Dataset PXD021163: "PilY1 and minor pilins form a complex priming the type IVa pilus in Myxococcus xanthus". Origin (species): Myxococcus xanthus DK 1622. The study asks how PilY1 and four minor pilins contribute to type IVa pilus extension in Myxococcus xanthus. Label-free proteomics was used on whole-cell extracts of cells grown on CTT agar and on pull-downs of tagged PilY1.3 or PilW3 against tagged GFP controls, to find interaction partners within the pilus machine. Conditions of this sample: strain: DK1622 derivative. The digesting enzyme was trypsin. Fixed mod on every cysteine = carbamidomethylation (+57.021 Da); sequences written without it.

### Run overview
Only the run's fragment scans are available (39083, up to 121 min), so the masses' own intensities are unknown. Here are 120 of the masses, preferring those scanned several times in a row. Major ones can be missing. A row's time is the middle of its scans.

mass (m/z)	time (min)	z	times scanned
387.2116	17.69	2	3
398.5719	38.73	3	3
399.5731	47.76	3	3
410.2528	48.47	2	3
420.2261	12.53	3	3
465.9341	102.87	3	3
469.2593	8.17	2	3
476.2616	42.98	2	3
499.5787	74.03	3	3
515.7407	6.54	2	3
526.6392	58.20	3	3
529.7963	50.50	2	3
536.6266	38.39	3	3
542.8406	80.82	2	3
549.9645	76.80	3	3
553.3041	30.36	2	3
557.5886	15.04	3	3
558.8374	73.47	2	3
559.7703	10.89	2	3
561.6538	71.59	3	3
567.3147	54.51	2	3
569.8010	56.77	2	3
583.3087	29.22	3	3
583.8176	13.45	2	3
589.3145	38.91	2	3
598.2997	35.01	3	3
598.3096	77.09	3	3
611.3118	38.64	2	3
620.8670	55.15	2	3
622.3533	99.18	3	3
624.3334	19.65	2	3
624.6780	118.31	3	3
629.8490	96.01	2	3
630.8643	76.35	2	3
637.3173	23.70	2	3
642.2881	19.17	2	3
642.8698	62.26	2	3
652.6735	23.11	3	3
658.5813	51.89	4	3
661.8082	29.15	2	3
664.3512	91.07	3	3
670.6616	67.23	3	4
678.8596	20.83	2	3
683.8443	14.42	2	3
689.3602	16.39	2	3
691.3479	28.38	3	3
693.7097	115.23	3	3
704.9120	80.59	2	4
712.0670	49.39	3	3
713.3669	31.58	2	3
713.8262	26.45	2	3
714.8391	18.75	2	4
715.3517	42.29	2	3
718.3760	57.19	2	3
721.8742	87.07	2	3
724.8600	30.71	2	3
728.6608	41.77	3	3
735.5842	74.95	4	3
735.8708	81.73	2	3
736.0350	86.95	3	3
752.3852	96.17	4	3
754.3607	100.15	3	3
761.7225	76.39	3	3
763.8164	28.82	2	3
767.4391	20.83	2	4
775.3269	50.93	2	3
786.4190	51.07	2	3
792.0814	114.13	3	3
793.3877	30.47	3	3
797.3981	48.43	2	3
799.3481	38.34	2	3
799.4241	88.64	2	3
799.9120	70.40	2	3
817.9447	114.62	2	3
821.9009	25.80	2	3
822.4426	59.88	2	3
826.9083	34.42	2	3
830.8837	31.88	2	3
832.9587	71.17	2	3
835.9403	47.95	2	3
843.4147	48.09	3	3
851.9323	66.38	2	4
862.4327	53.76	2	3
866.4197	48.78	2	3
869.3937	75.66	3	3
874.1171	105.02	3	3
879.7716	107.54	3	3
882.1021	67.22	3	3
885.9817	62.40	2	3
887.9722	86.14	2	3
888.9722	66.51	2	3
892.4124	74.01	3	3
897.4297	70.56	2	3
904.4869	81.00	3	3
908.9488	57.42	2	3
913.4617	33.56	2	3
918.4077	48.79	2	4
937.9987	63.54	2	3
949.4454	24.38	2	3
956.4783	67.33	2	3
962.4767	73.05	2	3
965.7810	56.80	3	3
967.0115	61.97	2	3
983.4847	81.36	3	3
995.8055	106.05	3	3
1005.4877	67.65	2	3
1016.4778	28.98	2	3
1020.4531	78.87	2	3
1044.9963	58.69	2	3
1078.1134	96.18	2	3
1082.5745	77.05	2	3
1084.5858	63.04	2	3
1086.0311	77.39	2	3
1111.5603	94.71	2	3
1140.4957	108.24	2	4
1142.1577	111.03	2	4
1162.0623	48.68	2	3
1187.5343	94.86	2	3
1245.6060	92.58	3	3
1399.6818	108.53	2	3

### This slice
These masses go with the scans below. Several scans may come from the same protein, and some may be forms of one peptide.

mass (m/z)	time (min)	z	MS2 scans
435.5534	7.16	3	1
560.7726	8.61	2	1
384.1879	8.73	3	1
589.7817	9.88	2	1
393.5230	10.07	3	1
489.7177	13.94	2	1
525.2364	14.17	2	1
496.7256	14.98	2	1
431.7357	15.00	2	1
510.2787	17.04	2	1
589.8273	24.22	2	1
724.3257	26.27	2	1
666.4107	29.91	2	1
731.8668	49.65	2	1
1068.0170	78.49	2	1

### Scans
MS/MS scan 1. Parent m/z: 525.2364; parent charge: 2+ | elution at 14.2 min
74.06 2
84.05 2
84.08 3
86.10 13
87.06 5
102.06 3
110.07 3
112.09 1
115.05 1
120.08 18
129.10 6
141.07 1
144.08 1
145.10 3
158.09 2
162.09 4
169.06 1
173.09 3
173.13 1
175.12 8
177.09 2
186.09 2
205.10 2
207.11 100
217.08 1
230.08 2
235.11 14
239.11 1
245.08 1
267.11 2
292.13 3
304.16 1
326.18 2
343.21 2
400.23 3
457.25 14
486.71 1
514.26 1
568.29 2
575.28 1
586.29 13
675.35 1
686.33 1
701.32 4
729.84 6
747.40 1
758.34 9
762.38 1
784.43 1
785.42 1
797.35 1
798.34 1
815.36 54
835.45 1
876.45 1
Potential peptides:
- SFGGDEGGPAR, probability 99%
Fragment assignments: y1 175.12, y3 343.21, y4 400.23, y5 457.25, y6 586.29, y7 701.32, y8 758.34, y9 815.36, b2 235.11, b3 292.13, y1-NH3 158.09, y3-NH3 326.18, y6-H2O 568.29, y9-H2O 797.35, y9-NH3 798.34, a2 207.11, GG-CO internal 87.06, GG internal 115.05, FG internal 205.10, DE-CO internal 217.08, GGD internal 230.08, DE internal 245.08, imm E-H2O 84.05, imm E 102.06, imm R-NH3 112.09, imm F 120.08

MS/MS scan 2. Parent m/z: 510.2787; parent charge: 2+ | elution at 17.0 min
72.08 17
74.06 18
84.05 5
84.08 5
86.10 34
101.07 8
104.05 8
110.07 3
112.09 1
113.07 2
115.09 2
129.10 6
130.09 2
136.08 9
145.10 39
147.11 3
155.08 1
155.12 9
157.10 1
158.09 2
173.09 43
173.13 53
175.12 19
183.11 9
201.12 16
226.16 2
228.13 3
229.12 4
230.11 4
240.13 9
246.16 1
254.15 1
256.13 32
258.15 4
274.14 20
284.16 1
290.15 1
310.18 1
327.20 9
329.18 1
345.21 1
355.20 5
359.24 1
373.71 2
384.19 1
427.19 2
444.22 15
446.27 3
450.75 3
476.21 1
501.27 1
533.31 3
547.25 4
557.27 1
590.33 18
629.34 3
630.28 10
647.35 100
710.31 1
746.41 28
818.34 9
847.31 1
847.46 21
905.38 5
Potential peptides:
- TATVGGSSLAR, probability 99%
Fragment assignments: y1 175.12, y2 246.16, y3 359.24, y4 446.27, y5 533.31, y6 590.33, y7 647.35, y8 746.41, y8++ 373.71, y9 847.46, b2 173.09, b3 274.14, y1-NH3 158.09, y7-H2O 629.34, y10-H2O++ 450.75, b2-H2O 155.08, b3-H2O 256.13, b4-H2O 355.20, a1 74.06, a2 145.10, prec-H2O++ 501.27, VG-CO internal 129.10, VG internal 157.10, ATVG internal 329.18, imm V 72.08, imm L/I 86.10, imm R-NH3 112.09
Likely co-fragmented peptide: LSGMGEPGDR/2 at m/z 509.74, with b2 201.12, b3 258.15, y2 290.15, y4 444.22, y6 630.28, y8 818.34, y9 905.38

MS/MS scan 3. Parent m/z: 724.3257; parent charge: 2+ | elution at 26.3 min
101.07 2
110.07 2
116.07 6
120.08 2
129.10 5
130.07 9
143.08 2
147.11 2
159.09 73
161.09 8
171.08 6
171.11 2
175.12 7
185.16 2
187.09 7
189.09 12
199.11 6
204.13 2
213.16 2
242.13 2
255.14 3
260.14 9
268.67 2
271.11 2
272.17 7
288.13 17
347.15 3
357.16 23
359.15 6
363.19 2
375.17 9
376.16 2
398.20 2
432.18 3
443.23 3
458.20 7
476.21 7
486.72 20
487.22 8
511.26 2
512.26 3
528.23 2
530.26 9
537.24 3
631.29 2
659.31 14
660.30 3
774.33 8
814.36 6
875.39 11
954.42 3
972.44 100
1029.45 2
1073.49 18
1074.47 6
Potential peptides:
- STWTPTDESGNPR, probability 99%
Fragment assignments: y1 175.12, y2 272.17, y4 443.23, y5 530.26, y6 659.31, y7 774.33, y8 875.39, y9 972.44, y9++ 486.72, y10 1073.49, y10++ 537.24, b2 189.09, b3 375.17, b4 476.21, y2-NH3 255.14, y5-H2O 512.26, y9-H2O 954.42, b2-H2O 171.08, b3-H2O 357.16, b4-H2O 458.20, a2 161.09, TP-CO internal 171.11, TP internal 199.11, TW-CO internal 260.14, TW internal 288.13, imm W 159.09

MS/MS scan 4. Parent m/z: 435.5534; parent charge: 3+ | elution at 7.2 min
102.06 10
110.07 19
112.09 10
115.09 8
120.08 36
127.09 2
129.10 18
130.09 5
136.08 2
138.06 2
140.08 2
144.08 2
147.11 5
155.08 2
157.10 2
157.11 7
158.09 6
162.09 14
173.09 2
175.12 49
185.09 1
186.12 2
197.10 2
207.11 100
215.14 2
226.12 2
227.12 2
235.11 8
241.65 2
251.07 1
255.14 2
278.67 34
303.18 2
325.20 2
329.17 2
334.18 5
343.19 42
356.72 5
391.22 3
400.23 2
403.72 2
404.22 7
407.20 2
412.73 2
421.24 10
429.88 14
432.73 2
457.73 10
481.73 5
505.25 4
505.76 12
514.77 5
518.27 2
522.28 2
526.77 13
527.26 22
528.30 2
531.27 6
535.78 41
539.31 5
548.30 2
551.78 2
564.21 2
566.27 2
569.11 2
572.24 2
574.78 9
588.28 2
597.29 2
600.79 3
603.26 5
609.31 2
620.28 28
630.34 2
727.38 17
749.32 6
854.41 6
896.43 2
Potential peptides:
- RSFGGDEGRPAR, probability 99%
Fragment assignments: y1 175.12, y5++ 278.67, y6++ 343.19, y9++ 457.73, y10++ 531.27, y11++ 574.78, b5 505.25, b6 620.28, b7 749.32, b9++ 481.73, y1-H2O 157.11, y1-NH3 158.09, y3-H2O 325.20, y4-NH3++ 241.65, y5-NH3 539.31, y6-H2O++ 334.18, y9-H2O 896.43, y11-NH3++ 566.27, b2-NH3 227.12, b6-NH3 603.26, prec-NH3+++ 429.88, imm E 102.06, imm R-NH3 112.09, imm F 120.08

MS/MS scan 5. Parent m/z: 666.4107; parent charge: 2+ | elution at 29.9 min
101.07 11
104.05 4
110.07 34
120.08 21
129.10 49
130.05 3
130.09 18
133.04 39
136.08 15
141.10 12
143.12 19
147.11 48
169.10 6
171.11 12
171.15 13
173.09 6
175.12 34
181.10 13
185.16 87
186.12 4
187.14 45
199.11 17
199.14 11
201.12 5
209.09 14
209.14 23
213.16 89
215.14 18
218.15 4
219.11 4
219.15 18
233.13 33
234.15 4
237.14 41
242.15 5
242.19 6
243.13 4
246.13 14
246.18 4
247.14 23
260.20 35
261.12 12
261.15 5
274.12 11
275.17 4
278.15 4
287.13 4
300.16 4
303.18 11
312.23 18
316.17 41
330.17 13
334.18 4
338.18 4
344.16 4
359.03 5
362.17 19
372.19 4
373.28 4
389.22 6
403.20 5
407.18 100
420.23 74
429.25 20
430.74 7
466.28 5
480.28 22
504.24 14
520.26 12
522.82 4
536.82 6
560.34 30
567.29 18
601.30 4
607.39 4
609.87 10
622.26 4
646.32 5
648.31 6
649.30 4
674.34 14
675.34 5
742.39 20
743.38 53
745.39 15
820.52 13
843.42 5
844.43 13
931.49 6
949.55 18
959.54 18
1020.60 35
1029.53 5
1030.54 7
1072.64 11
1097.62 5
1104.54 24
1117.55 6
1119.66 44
Potential peptides:
- IVVAEGRPHLIK, probability 99%
Fragment assignments: y1 147.11, y2 260.20, y3 373.28, y5 607.39, y7 820.52, y8 949.55, y9 1020.60, y10 1119.66, y10++ 560.34, y11++ 609.87, b2 213.16, b3 312.23, b9 959.54, b9++ 480.28, b10 1072.64, b10++ 536.82, y1-H2O 129.10, y1-NH3 130.09, y2-H2O 242.19, y8-H2O++ 466.28, a2 185.16, VAE internal 300.16, imm H 110.07

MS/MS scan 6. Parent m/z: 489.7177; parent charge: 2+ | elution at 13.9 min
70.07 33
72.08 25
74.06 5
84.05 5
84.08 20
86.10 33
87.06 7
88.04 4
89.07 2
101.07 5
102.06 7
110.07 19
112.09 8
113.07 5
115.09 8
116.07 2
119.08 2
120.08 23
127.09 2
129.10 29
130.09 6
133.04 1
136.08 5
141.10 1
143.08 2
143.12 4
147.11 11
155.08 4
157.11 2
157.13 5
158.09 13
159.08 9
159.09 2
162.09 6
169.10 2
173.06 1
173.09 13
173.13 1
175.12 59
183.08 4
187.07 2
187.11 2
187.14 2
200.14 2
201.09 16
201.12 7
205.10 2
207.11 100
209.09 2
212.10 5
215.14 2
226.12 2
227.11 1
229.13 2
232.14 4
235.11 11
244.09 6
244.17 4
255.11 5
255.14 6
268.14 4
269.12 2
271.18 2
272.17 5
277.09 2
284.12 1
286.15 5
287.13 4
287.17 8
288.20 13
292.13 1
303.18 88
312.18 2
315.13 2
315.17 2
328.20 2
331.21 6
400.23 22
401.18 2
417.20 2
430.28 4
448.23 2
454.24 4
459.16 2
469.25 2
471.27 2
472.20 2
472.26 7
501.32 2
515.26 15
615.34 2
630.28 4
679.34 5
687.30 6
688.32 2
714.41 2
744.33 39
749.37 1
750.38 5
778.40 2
Potential peptides:
- SFGGDDGAPR, probability 99%
Fragment assignments: y1 175.12, y2 272.17, y4 400.23, y5 515.26, y6 630.28, y7 687.30, y8 744.33, b2 235.11, b3 292.13, y1-H2O 157.11, y1-NH3 158.09, y2-NH3 255.14, a2 207.11, GAP internal 226.12, DGA internal 244.09, imm P 70.07, imm D 88.04, imm R-NH3 112.09, imm F 120.08

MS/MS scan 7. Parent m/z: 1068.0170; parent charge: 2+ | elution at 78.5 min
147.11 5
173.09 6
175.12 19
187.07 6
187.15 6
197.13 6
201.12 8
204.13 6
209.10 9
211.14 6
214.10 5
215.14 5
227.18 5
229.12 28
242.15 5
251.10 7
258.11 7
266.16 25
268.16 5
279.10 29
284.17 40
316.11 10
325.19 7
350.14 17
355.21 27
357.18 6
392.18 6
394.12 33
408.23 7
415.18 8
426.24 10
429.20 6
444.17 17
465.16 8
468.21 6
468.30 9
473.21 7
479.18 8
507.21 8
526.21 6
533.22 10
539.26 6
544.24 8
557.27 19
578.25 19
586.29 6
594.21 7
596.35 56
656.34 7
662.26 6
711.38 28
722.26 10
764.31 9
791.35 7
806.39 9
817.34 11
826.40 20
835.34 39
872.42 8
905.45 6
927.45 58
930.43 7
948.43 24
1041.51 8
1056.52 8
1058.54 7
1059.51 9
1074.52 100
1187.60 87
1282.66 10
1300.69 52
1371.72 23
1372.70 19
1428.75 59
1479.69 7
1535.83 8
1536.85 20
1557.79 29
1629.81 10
Potential peptides:
- LDYDAEGALLFTDDGALAHK, probability 99%
Fragment assignments: y1 147.11, y2 284.17, y3 355.21, y4 468.30, y6 596.35, y7 711.38, y8 826.40, y9 927.45, y10 1074.52, y11 1187.60, y12 1300.69, y13 1371.72, y14 1428.75, y15 1557.79, y17++ 872.42, b2 229.12, b3 392.18, b4 507.21, b5 578.25, b7 764.31, b8 835.34, b9 948.43, y2-H2O 266.16, y10-H2O 1056.52, y12-H2O 1282.66, y16-NH3++ 806.39, b8-H2O 817.34, b9-H2O 930.43, a2 201.12, prec-NH3++ 1059.51, DA internal 187.07, AH internal 209.10, LL internal 227.18, GAL internal 242.15, DY-CO internal 251.10, AEG internal 258.11, DY internal 279.10, DAE internal 316.11, YDA internal 350.14, DGAL internal 357.18, DYD internal 394.12, DYDA internal 465.16, YDAE internal 479.18

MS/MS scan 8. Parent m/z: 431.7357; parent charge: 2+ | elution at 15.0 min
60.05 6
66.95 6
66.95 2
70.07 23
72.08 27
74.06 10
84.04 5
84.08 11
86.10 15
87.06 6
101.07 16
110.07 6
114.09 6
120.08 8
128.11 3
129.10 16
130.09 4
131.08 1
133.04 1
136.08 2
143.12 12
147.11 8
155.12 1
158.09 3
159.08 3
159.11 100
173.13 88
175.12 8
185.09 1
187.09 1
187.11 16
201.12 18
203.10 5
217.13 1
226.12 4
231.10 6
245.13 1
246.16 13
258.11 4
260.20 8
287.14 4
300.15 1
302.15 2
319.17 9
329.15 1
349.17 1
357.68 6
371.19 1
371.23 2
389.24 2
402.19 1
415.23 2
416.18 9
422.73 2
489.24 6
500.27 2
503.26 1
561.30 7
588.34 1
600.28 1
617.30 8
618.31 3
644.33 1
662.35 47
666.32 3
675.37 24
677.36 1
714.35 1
Potential peptides:
- TVTELGSR, probability 95%
Fragment assignments: y1 175.12, y3 319.17, y5 561.30, y6 662.35, b2 201.12, y1-NH3 158.09, y2-NH3 245.13, y3-NH3 302.15, y4-NH3 415.23, a1 74.06, a2 173.13, prec-H2O++ 422.73, imm S 60.05, imm V 72.08, imm E-H2O 84.04, imm L/I 86.10

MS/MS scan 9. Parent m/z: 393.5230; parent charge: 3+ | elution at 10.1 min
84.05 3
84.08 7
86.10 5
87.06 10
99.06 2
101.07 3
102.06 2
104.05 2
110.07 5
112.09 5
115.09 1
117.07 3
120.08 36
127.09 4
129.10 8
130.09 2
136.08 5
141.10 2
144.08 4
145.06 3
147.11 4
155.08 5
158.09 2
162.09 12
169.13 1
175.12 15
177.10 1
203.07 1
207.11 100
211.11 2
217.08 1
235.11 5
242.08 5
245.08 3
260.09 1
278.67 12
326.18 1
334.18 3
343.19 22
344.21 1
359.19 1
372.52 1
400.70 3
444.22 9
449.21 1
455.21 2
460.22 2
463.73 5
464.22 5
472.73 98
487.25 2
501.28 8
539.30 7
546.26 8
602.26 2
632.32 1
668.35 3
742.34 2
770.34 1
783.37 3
Potential peptides:
- SFGSDEGRPAR, probability 99%
Fragment assignments: y1 175.12, y5++ 278.67, y6++ 343.19, y7++ 400.70, y8++ 444.22, y9++ 472.73, y10++ 546.26, b2 235.11, y1-NH3 158.09, y3-NH3 326.18, y5-NH3 539.30, y6-NH3 668.35, y6-H2O++ 334.18, y7-NH3 783.37, y9-H2O++ 463.73, a2 207.11, GS-CO internal 117.07, GS internal 145.06, SD internal 203.07, DE-CO internal 217.08, GSD-H2O internal 242.08, DE internal 245.08, GSD internal 260.09, imm E-H2O 84.05, imm E 102.06, imm R-NH3 112.09, imm F 120.08

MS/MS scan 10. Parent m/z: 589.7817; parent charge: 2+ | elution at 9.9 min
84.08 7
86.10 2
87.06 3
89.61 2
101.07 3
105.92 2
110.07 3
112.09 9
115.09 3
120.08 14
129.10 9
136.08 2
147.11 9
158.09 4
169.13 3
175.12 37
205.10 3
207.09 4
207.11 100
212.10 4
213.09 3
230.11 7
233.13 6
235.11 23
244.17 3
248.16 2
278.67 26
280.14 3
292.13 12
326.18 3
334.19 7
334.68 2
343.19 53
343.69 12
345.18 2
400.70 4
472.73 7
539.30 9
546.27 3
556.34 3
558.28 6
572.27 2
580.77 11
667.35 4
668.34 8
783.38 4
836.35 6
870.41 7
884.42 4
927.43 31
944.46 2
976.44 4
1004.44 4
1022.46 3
Same neutral mass as scan 9, in a different charge state and at about the same time. Recurring here: scan 9's b2, y1, y5++, y6++, y7++, y9++ and y10++.
Potential peptides:
- SFGSDEGRPAR, probability 99%
Fragment assignments: y1 175.12, y5 556.34, y5++ 278.67, y6++ 343.19, y7++ 400.70, y9 944.46, y9++ 472.73, y10++ 546.27, b2 235.11, b3 292.13, b8 836.35, b10 1004.44, y1-NH3 158.09, y3-NH3 326.18, y5-NH3 539.30, y6-NH3 668.34, y6-H2O++ 334.19, y6-NH3++ 334.68, y7-NH3 783.38, y8-NH3 870.41, y9-NH3 927.43, a2 207.11, prec-H2O++ 580.77, FG internal 205.10, imm R-NH3 112.09, imm F 120.08

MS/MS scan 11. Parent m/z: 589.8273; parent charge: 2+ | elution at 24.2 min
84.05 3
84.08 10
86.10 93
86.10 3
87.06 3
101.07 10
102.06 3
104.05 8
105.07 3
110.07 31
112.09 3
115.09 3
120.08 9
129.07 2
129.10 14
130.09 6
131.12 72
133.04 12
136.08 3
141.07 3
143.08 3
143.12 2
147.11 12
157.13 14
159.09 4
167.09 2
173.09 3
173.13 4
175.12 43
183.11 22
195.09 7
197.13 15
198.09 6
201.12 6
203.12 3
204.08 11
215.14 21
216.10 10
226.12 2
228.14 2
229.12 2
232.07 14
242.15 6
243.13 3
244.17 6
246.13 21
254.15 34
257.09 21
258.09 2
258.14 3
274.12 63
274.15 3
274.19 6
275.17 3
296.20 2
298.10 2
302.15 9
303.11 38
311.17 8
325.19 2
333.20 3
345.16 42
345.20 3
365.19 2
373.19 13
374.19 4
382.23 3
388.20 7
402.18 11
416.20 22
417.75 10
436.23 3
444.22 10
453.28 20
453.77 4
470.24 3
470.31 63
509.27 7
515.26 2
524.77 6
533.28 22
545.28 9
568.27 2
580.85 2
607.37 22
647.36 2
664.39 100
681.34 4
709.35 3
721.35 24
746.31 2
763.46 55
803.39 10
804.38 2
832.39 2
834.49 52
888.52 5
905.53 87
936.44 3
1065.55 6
Potential peptides:
- LCAAVGHPVVR, probability 99%
Fragment assignments: y1 175.12, y2 274.19, y4 470.31, y5 607.37, y6 664.39, y7 763.46, y7++ 382.23, y8 834.49, y8++ 417.75, y9 905.53, y10++ 533.28, b2 274.12, b3 345.16, b4 416.20, b5 515.26, b7 709.35, y6-NH3 647.36, y10-NH3++ 524.77, a2 246.13, a4 388.20, AA-CO internal 115.09, AA internal 143.08, GH-CO internal 167.09, GH internal 195.09, PV internal 197.13, CA-CO internal 204.08, AVG internal 228.14, CA internal 232.07, AAV internal 242.15, PVV internal 296.20, CAA internal 303.11, AVGH internal 365.19, CAAV internal 402.18, imm L/I 86.10, imm H 110.07, imm R-NH3 112.09, imm C(cam) 133.04

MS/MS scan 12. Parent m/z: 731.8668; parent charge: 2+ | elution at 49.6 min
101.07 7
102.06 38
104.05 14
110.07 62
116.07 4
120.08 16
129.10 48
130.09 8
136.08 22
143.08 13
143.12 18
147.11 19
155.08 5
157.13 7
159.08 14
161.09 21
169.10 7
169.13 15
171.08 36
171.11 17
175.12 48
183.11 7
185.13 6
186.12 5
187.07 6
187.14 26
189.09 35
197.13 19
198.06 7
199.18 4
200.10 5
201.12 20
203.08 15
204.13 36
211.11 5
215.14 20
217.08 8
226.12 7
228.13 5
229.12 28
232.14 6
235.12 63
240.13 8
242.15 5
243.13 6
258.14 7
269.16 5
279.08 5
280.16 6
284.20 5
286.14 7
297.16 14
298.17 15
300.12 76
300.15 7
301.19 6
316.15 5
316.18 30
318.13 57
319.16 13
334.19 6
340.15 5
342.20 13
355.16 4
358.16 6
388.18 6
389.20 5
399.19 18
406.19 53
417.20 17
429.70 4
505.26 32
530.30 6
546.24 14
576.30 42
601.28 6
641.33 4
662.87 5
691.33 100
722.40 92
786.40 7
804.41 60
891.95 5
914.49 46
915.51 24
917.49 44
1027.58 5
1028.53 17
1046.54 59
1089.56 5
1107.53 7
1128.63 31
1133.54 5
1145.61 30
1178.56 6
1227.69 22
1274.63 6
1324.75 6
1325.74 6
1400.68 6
Potential peptides:
- TSEVELLN[Deamidated]AVSDGK, probability 99%
Fragment assignments: y1 147.11, y2 204.13, y3 319.16, y4 406.19, y5 505.26, y6 576.30, y7 691.33, y8 804.41, y9 917.49, y10 1046.54, y11 1145.61, b2 189.09, b3 318.13, b4 417.20, b5 546.24, y1-H2O 129.10, y1-NH3 130.09, y2-H2O 186.12, y4-H2O 388.18, y8-H2O 786.40, y10-H2O 1028.53, b2-H2O 171.08, b3-H2O 300.12, b4-H2O 399.19, a2 161.09, a4 389.20, AV-CO internal 143.12, N[Deamidated]A-CO internal 159.08, AV internal 171.11, N[Deamidated]A internal 187.07, EV-CO internal 201.12, EV-H2O internal 211.11, EL-CO internal 215.14, SE internal 217.08, EV internal 229.12, AVS-H2O internal 240.13, EL internal 243.13, AVS internal 258.14, N[Deamidated]AV internal 286.14, LN[Deamidated]A internal 300.15, EVE-H2O internal 340.15, VEL internal 342.20, EVE internal 358.16, imm E 102.06

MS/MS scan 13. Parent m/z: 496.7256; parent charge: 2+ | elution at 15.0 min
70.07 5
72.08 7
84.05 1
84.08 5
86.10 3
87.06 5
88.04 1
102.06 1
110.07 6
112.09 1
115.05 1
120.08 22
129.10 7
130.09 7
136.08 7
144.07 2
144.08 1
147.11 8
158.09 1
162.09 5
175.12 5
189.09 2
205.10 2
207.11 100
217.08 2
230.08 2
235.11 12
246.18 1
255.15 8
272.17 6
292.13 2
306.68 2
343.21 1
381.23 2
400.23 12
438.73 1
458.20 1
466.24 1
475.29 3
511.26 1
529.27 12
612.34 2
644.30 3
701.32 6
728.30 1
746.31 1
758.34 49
Potential peptides:
- SFGGDEGAPR, probability 99%
Fragment assignments: y1 175.12, y2 272.17, y3 343.21, y4 400.23, y5 529.27, y6 644.30, y7 701.32, y8 758.34, b2 235.11, b3 292.13, y1-NH3 158.09, y2-NH3 255.15, y5-H2O 511.26, a2 207.11, GG-CO internal 87.06, GG internal 115.05, FG internal 205.10, GGD internal 230.08, imm P 70.07, imm E-H2O 84.05, imm D 88.04, imm E 102.06, imm R-NH3 112.09, imm F 120.08

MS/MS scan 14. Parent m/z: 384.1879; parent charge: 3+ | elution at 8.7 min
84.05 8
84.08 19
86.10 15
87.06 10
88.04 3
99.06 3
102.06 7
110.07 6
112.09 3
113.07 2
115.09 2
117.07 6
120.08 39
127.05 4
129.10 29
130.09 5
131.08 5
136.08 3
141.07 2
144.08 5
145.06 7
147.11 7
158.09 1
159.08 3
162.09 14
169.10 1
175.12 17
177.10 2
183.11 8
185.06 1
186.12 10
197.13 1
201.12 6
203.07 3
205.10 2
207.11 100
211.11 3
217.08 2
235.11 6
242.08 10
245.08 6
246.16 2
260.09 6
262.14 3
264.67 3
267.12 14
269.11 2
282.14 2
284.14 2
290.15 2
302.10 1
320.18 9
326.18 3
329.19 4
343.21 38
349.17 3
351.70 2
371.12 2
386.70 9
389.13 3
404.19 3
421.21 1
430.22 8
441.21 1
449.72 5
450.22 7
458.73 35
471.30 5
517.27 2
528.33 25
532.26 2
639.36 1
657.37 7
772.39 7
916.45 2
Potential peptides:
- SFGSDEGKPAR, probability 99%
Fragment assignments: y1 175.12, y2 246.16, y3 343.21, y4 471.30, y5 528.33, y5++ 264.67, y6 657.37, y6++ 329.19, y7 772.39, y7++ 386.70, y8++ 430.22, y9 916.45, y9++ 458.73, y10++ 532.26, b2 235.11, y1-NH3 158.09, y3-NH3 326.18, y6-H2O 639.36, y6-H2O++ 320.18, y8-H2O++ 421.21, y9-H2O++ 449.72, a2 207.11, GS-CO internal 117.07, GS-H2O internal 127.05, GS internal 145.06, PA internal 169.10, FG-CO internal 177.10, SD-H2O internal 185.06, GK internal 186.12, SD internal 203.07, FG internal 205.10, DE-CO internal 217.08, GSD-H2O internal 242.08, DE internal 245.08, GSD internal 260.09, DEG internal 302.10, GSDE internal 389.13, imm E-H2O 84.05, imm K-NH3 84.08, imm D 88.04, imm E 102.06, imm R-NH3 112.09, imm F 120.08

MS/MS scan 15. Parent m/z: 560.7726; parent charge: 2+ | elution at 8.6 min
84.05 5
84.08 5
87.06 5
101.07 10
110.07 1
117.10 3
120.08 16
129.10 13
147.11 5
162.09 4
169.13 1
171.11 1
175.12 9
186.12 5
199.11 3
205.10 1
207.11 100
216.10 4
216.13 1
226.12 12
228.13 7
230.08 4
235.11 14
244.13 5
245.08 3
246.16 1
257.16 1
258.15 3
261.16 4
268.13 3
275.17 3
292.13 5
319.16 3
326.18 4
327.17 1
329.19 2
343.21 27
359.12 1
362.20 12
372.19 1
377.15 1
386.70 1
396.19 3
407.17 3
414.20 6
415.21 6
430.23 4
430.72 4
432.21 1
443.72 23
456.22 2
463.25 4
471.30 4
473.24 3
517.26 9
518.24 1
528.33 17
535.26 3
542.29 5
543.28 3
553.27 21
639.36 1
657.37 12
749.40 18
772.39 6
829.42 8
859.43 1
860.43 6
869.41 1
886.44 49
Potential peptides:
- SFGGDEGKPAR, probability 99%
Fragment assignments: y1 175.12, y2 246.16, y3 343.21, y4 471.30, y5 528.33, y6 657.37, y6++ 329.19, y7 772.39, y7++ 386.70, y8 829.42, y8++ 415.21, y9 886.44, y9++ 443.72, y10++ 517.26, b2 235.11, b3 292.13, y3-NH3 326.18, y6-H2O 639.36, y9-NH3 869.41, a2 207.11, GK internal 186.12, FG internal 205.10, GGD internal 230.08, DE internal 245.08, GGDE internal 359.12, FGGD internal 377.15, imm E-H2O 84.05, imm K-NH3 84.08, imm F 120.08
Likely co-fragmented peptide: GSVQPVPHGDK/2 at m/z 560.79, with y1 147.11, b3 244.13, y3 319.16, b4 372.19, y4 456.22, y5 553.27, y7 749.40

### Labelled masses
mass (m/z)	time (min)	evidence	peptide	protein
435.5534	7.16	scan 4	RSFGGDEGRPAR	rluB
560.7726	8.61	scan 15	SFGGDEGKPAR	rluB
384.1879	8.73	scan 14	SFGSDEGKPAR	rluB
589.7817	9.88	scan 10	SFGSDEGRPAR	rluB
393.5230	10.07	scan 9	SFGSDEGRPAR	rluB
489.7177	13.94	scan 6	SFGGDDGAPR	rluB
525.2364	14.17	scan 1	SFGGDEGGPAR	rluB
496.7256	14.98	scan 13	SFGGDEGAPR	rluB
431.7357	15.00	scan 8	TVTELGSR	rluB
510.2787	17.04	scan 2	TATVGGSSLAR	rluB
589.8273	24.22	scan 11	LCAAVGHPVVR	rluB
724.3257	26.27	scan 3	STWTPTDESGNPR	rluB
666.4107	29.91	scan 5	IVVAEGRPHLIK	rluB
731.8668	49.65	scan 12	TSEVELLN[Deamidated]AVSDGK	rluB
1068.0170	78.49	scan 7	LDYDAEGALLFTDDGALAHK	rluB

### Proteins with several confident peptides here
- Scans 1, 2, 3, 4, 5, 6, 7, 8, 9, 10, 11, 12, 13, 14 and 15: 14 peptides of Pseudouridine synthase (rluB, Q1D5Q2). These scans cover residues 36-43, 105-124, 182-193, 195-205, 229-242, 295-305, 322-331, 371-382, 384-394, 396-406, 408-418, 493-502, 522-532 and 677-689 of its 745 residues.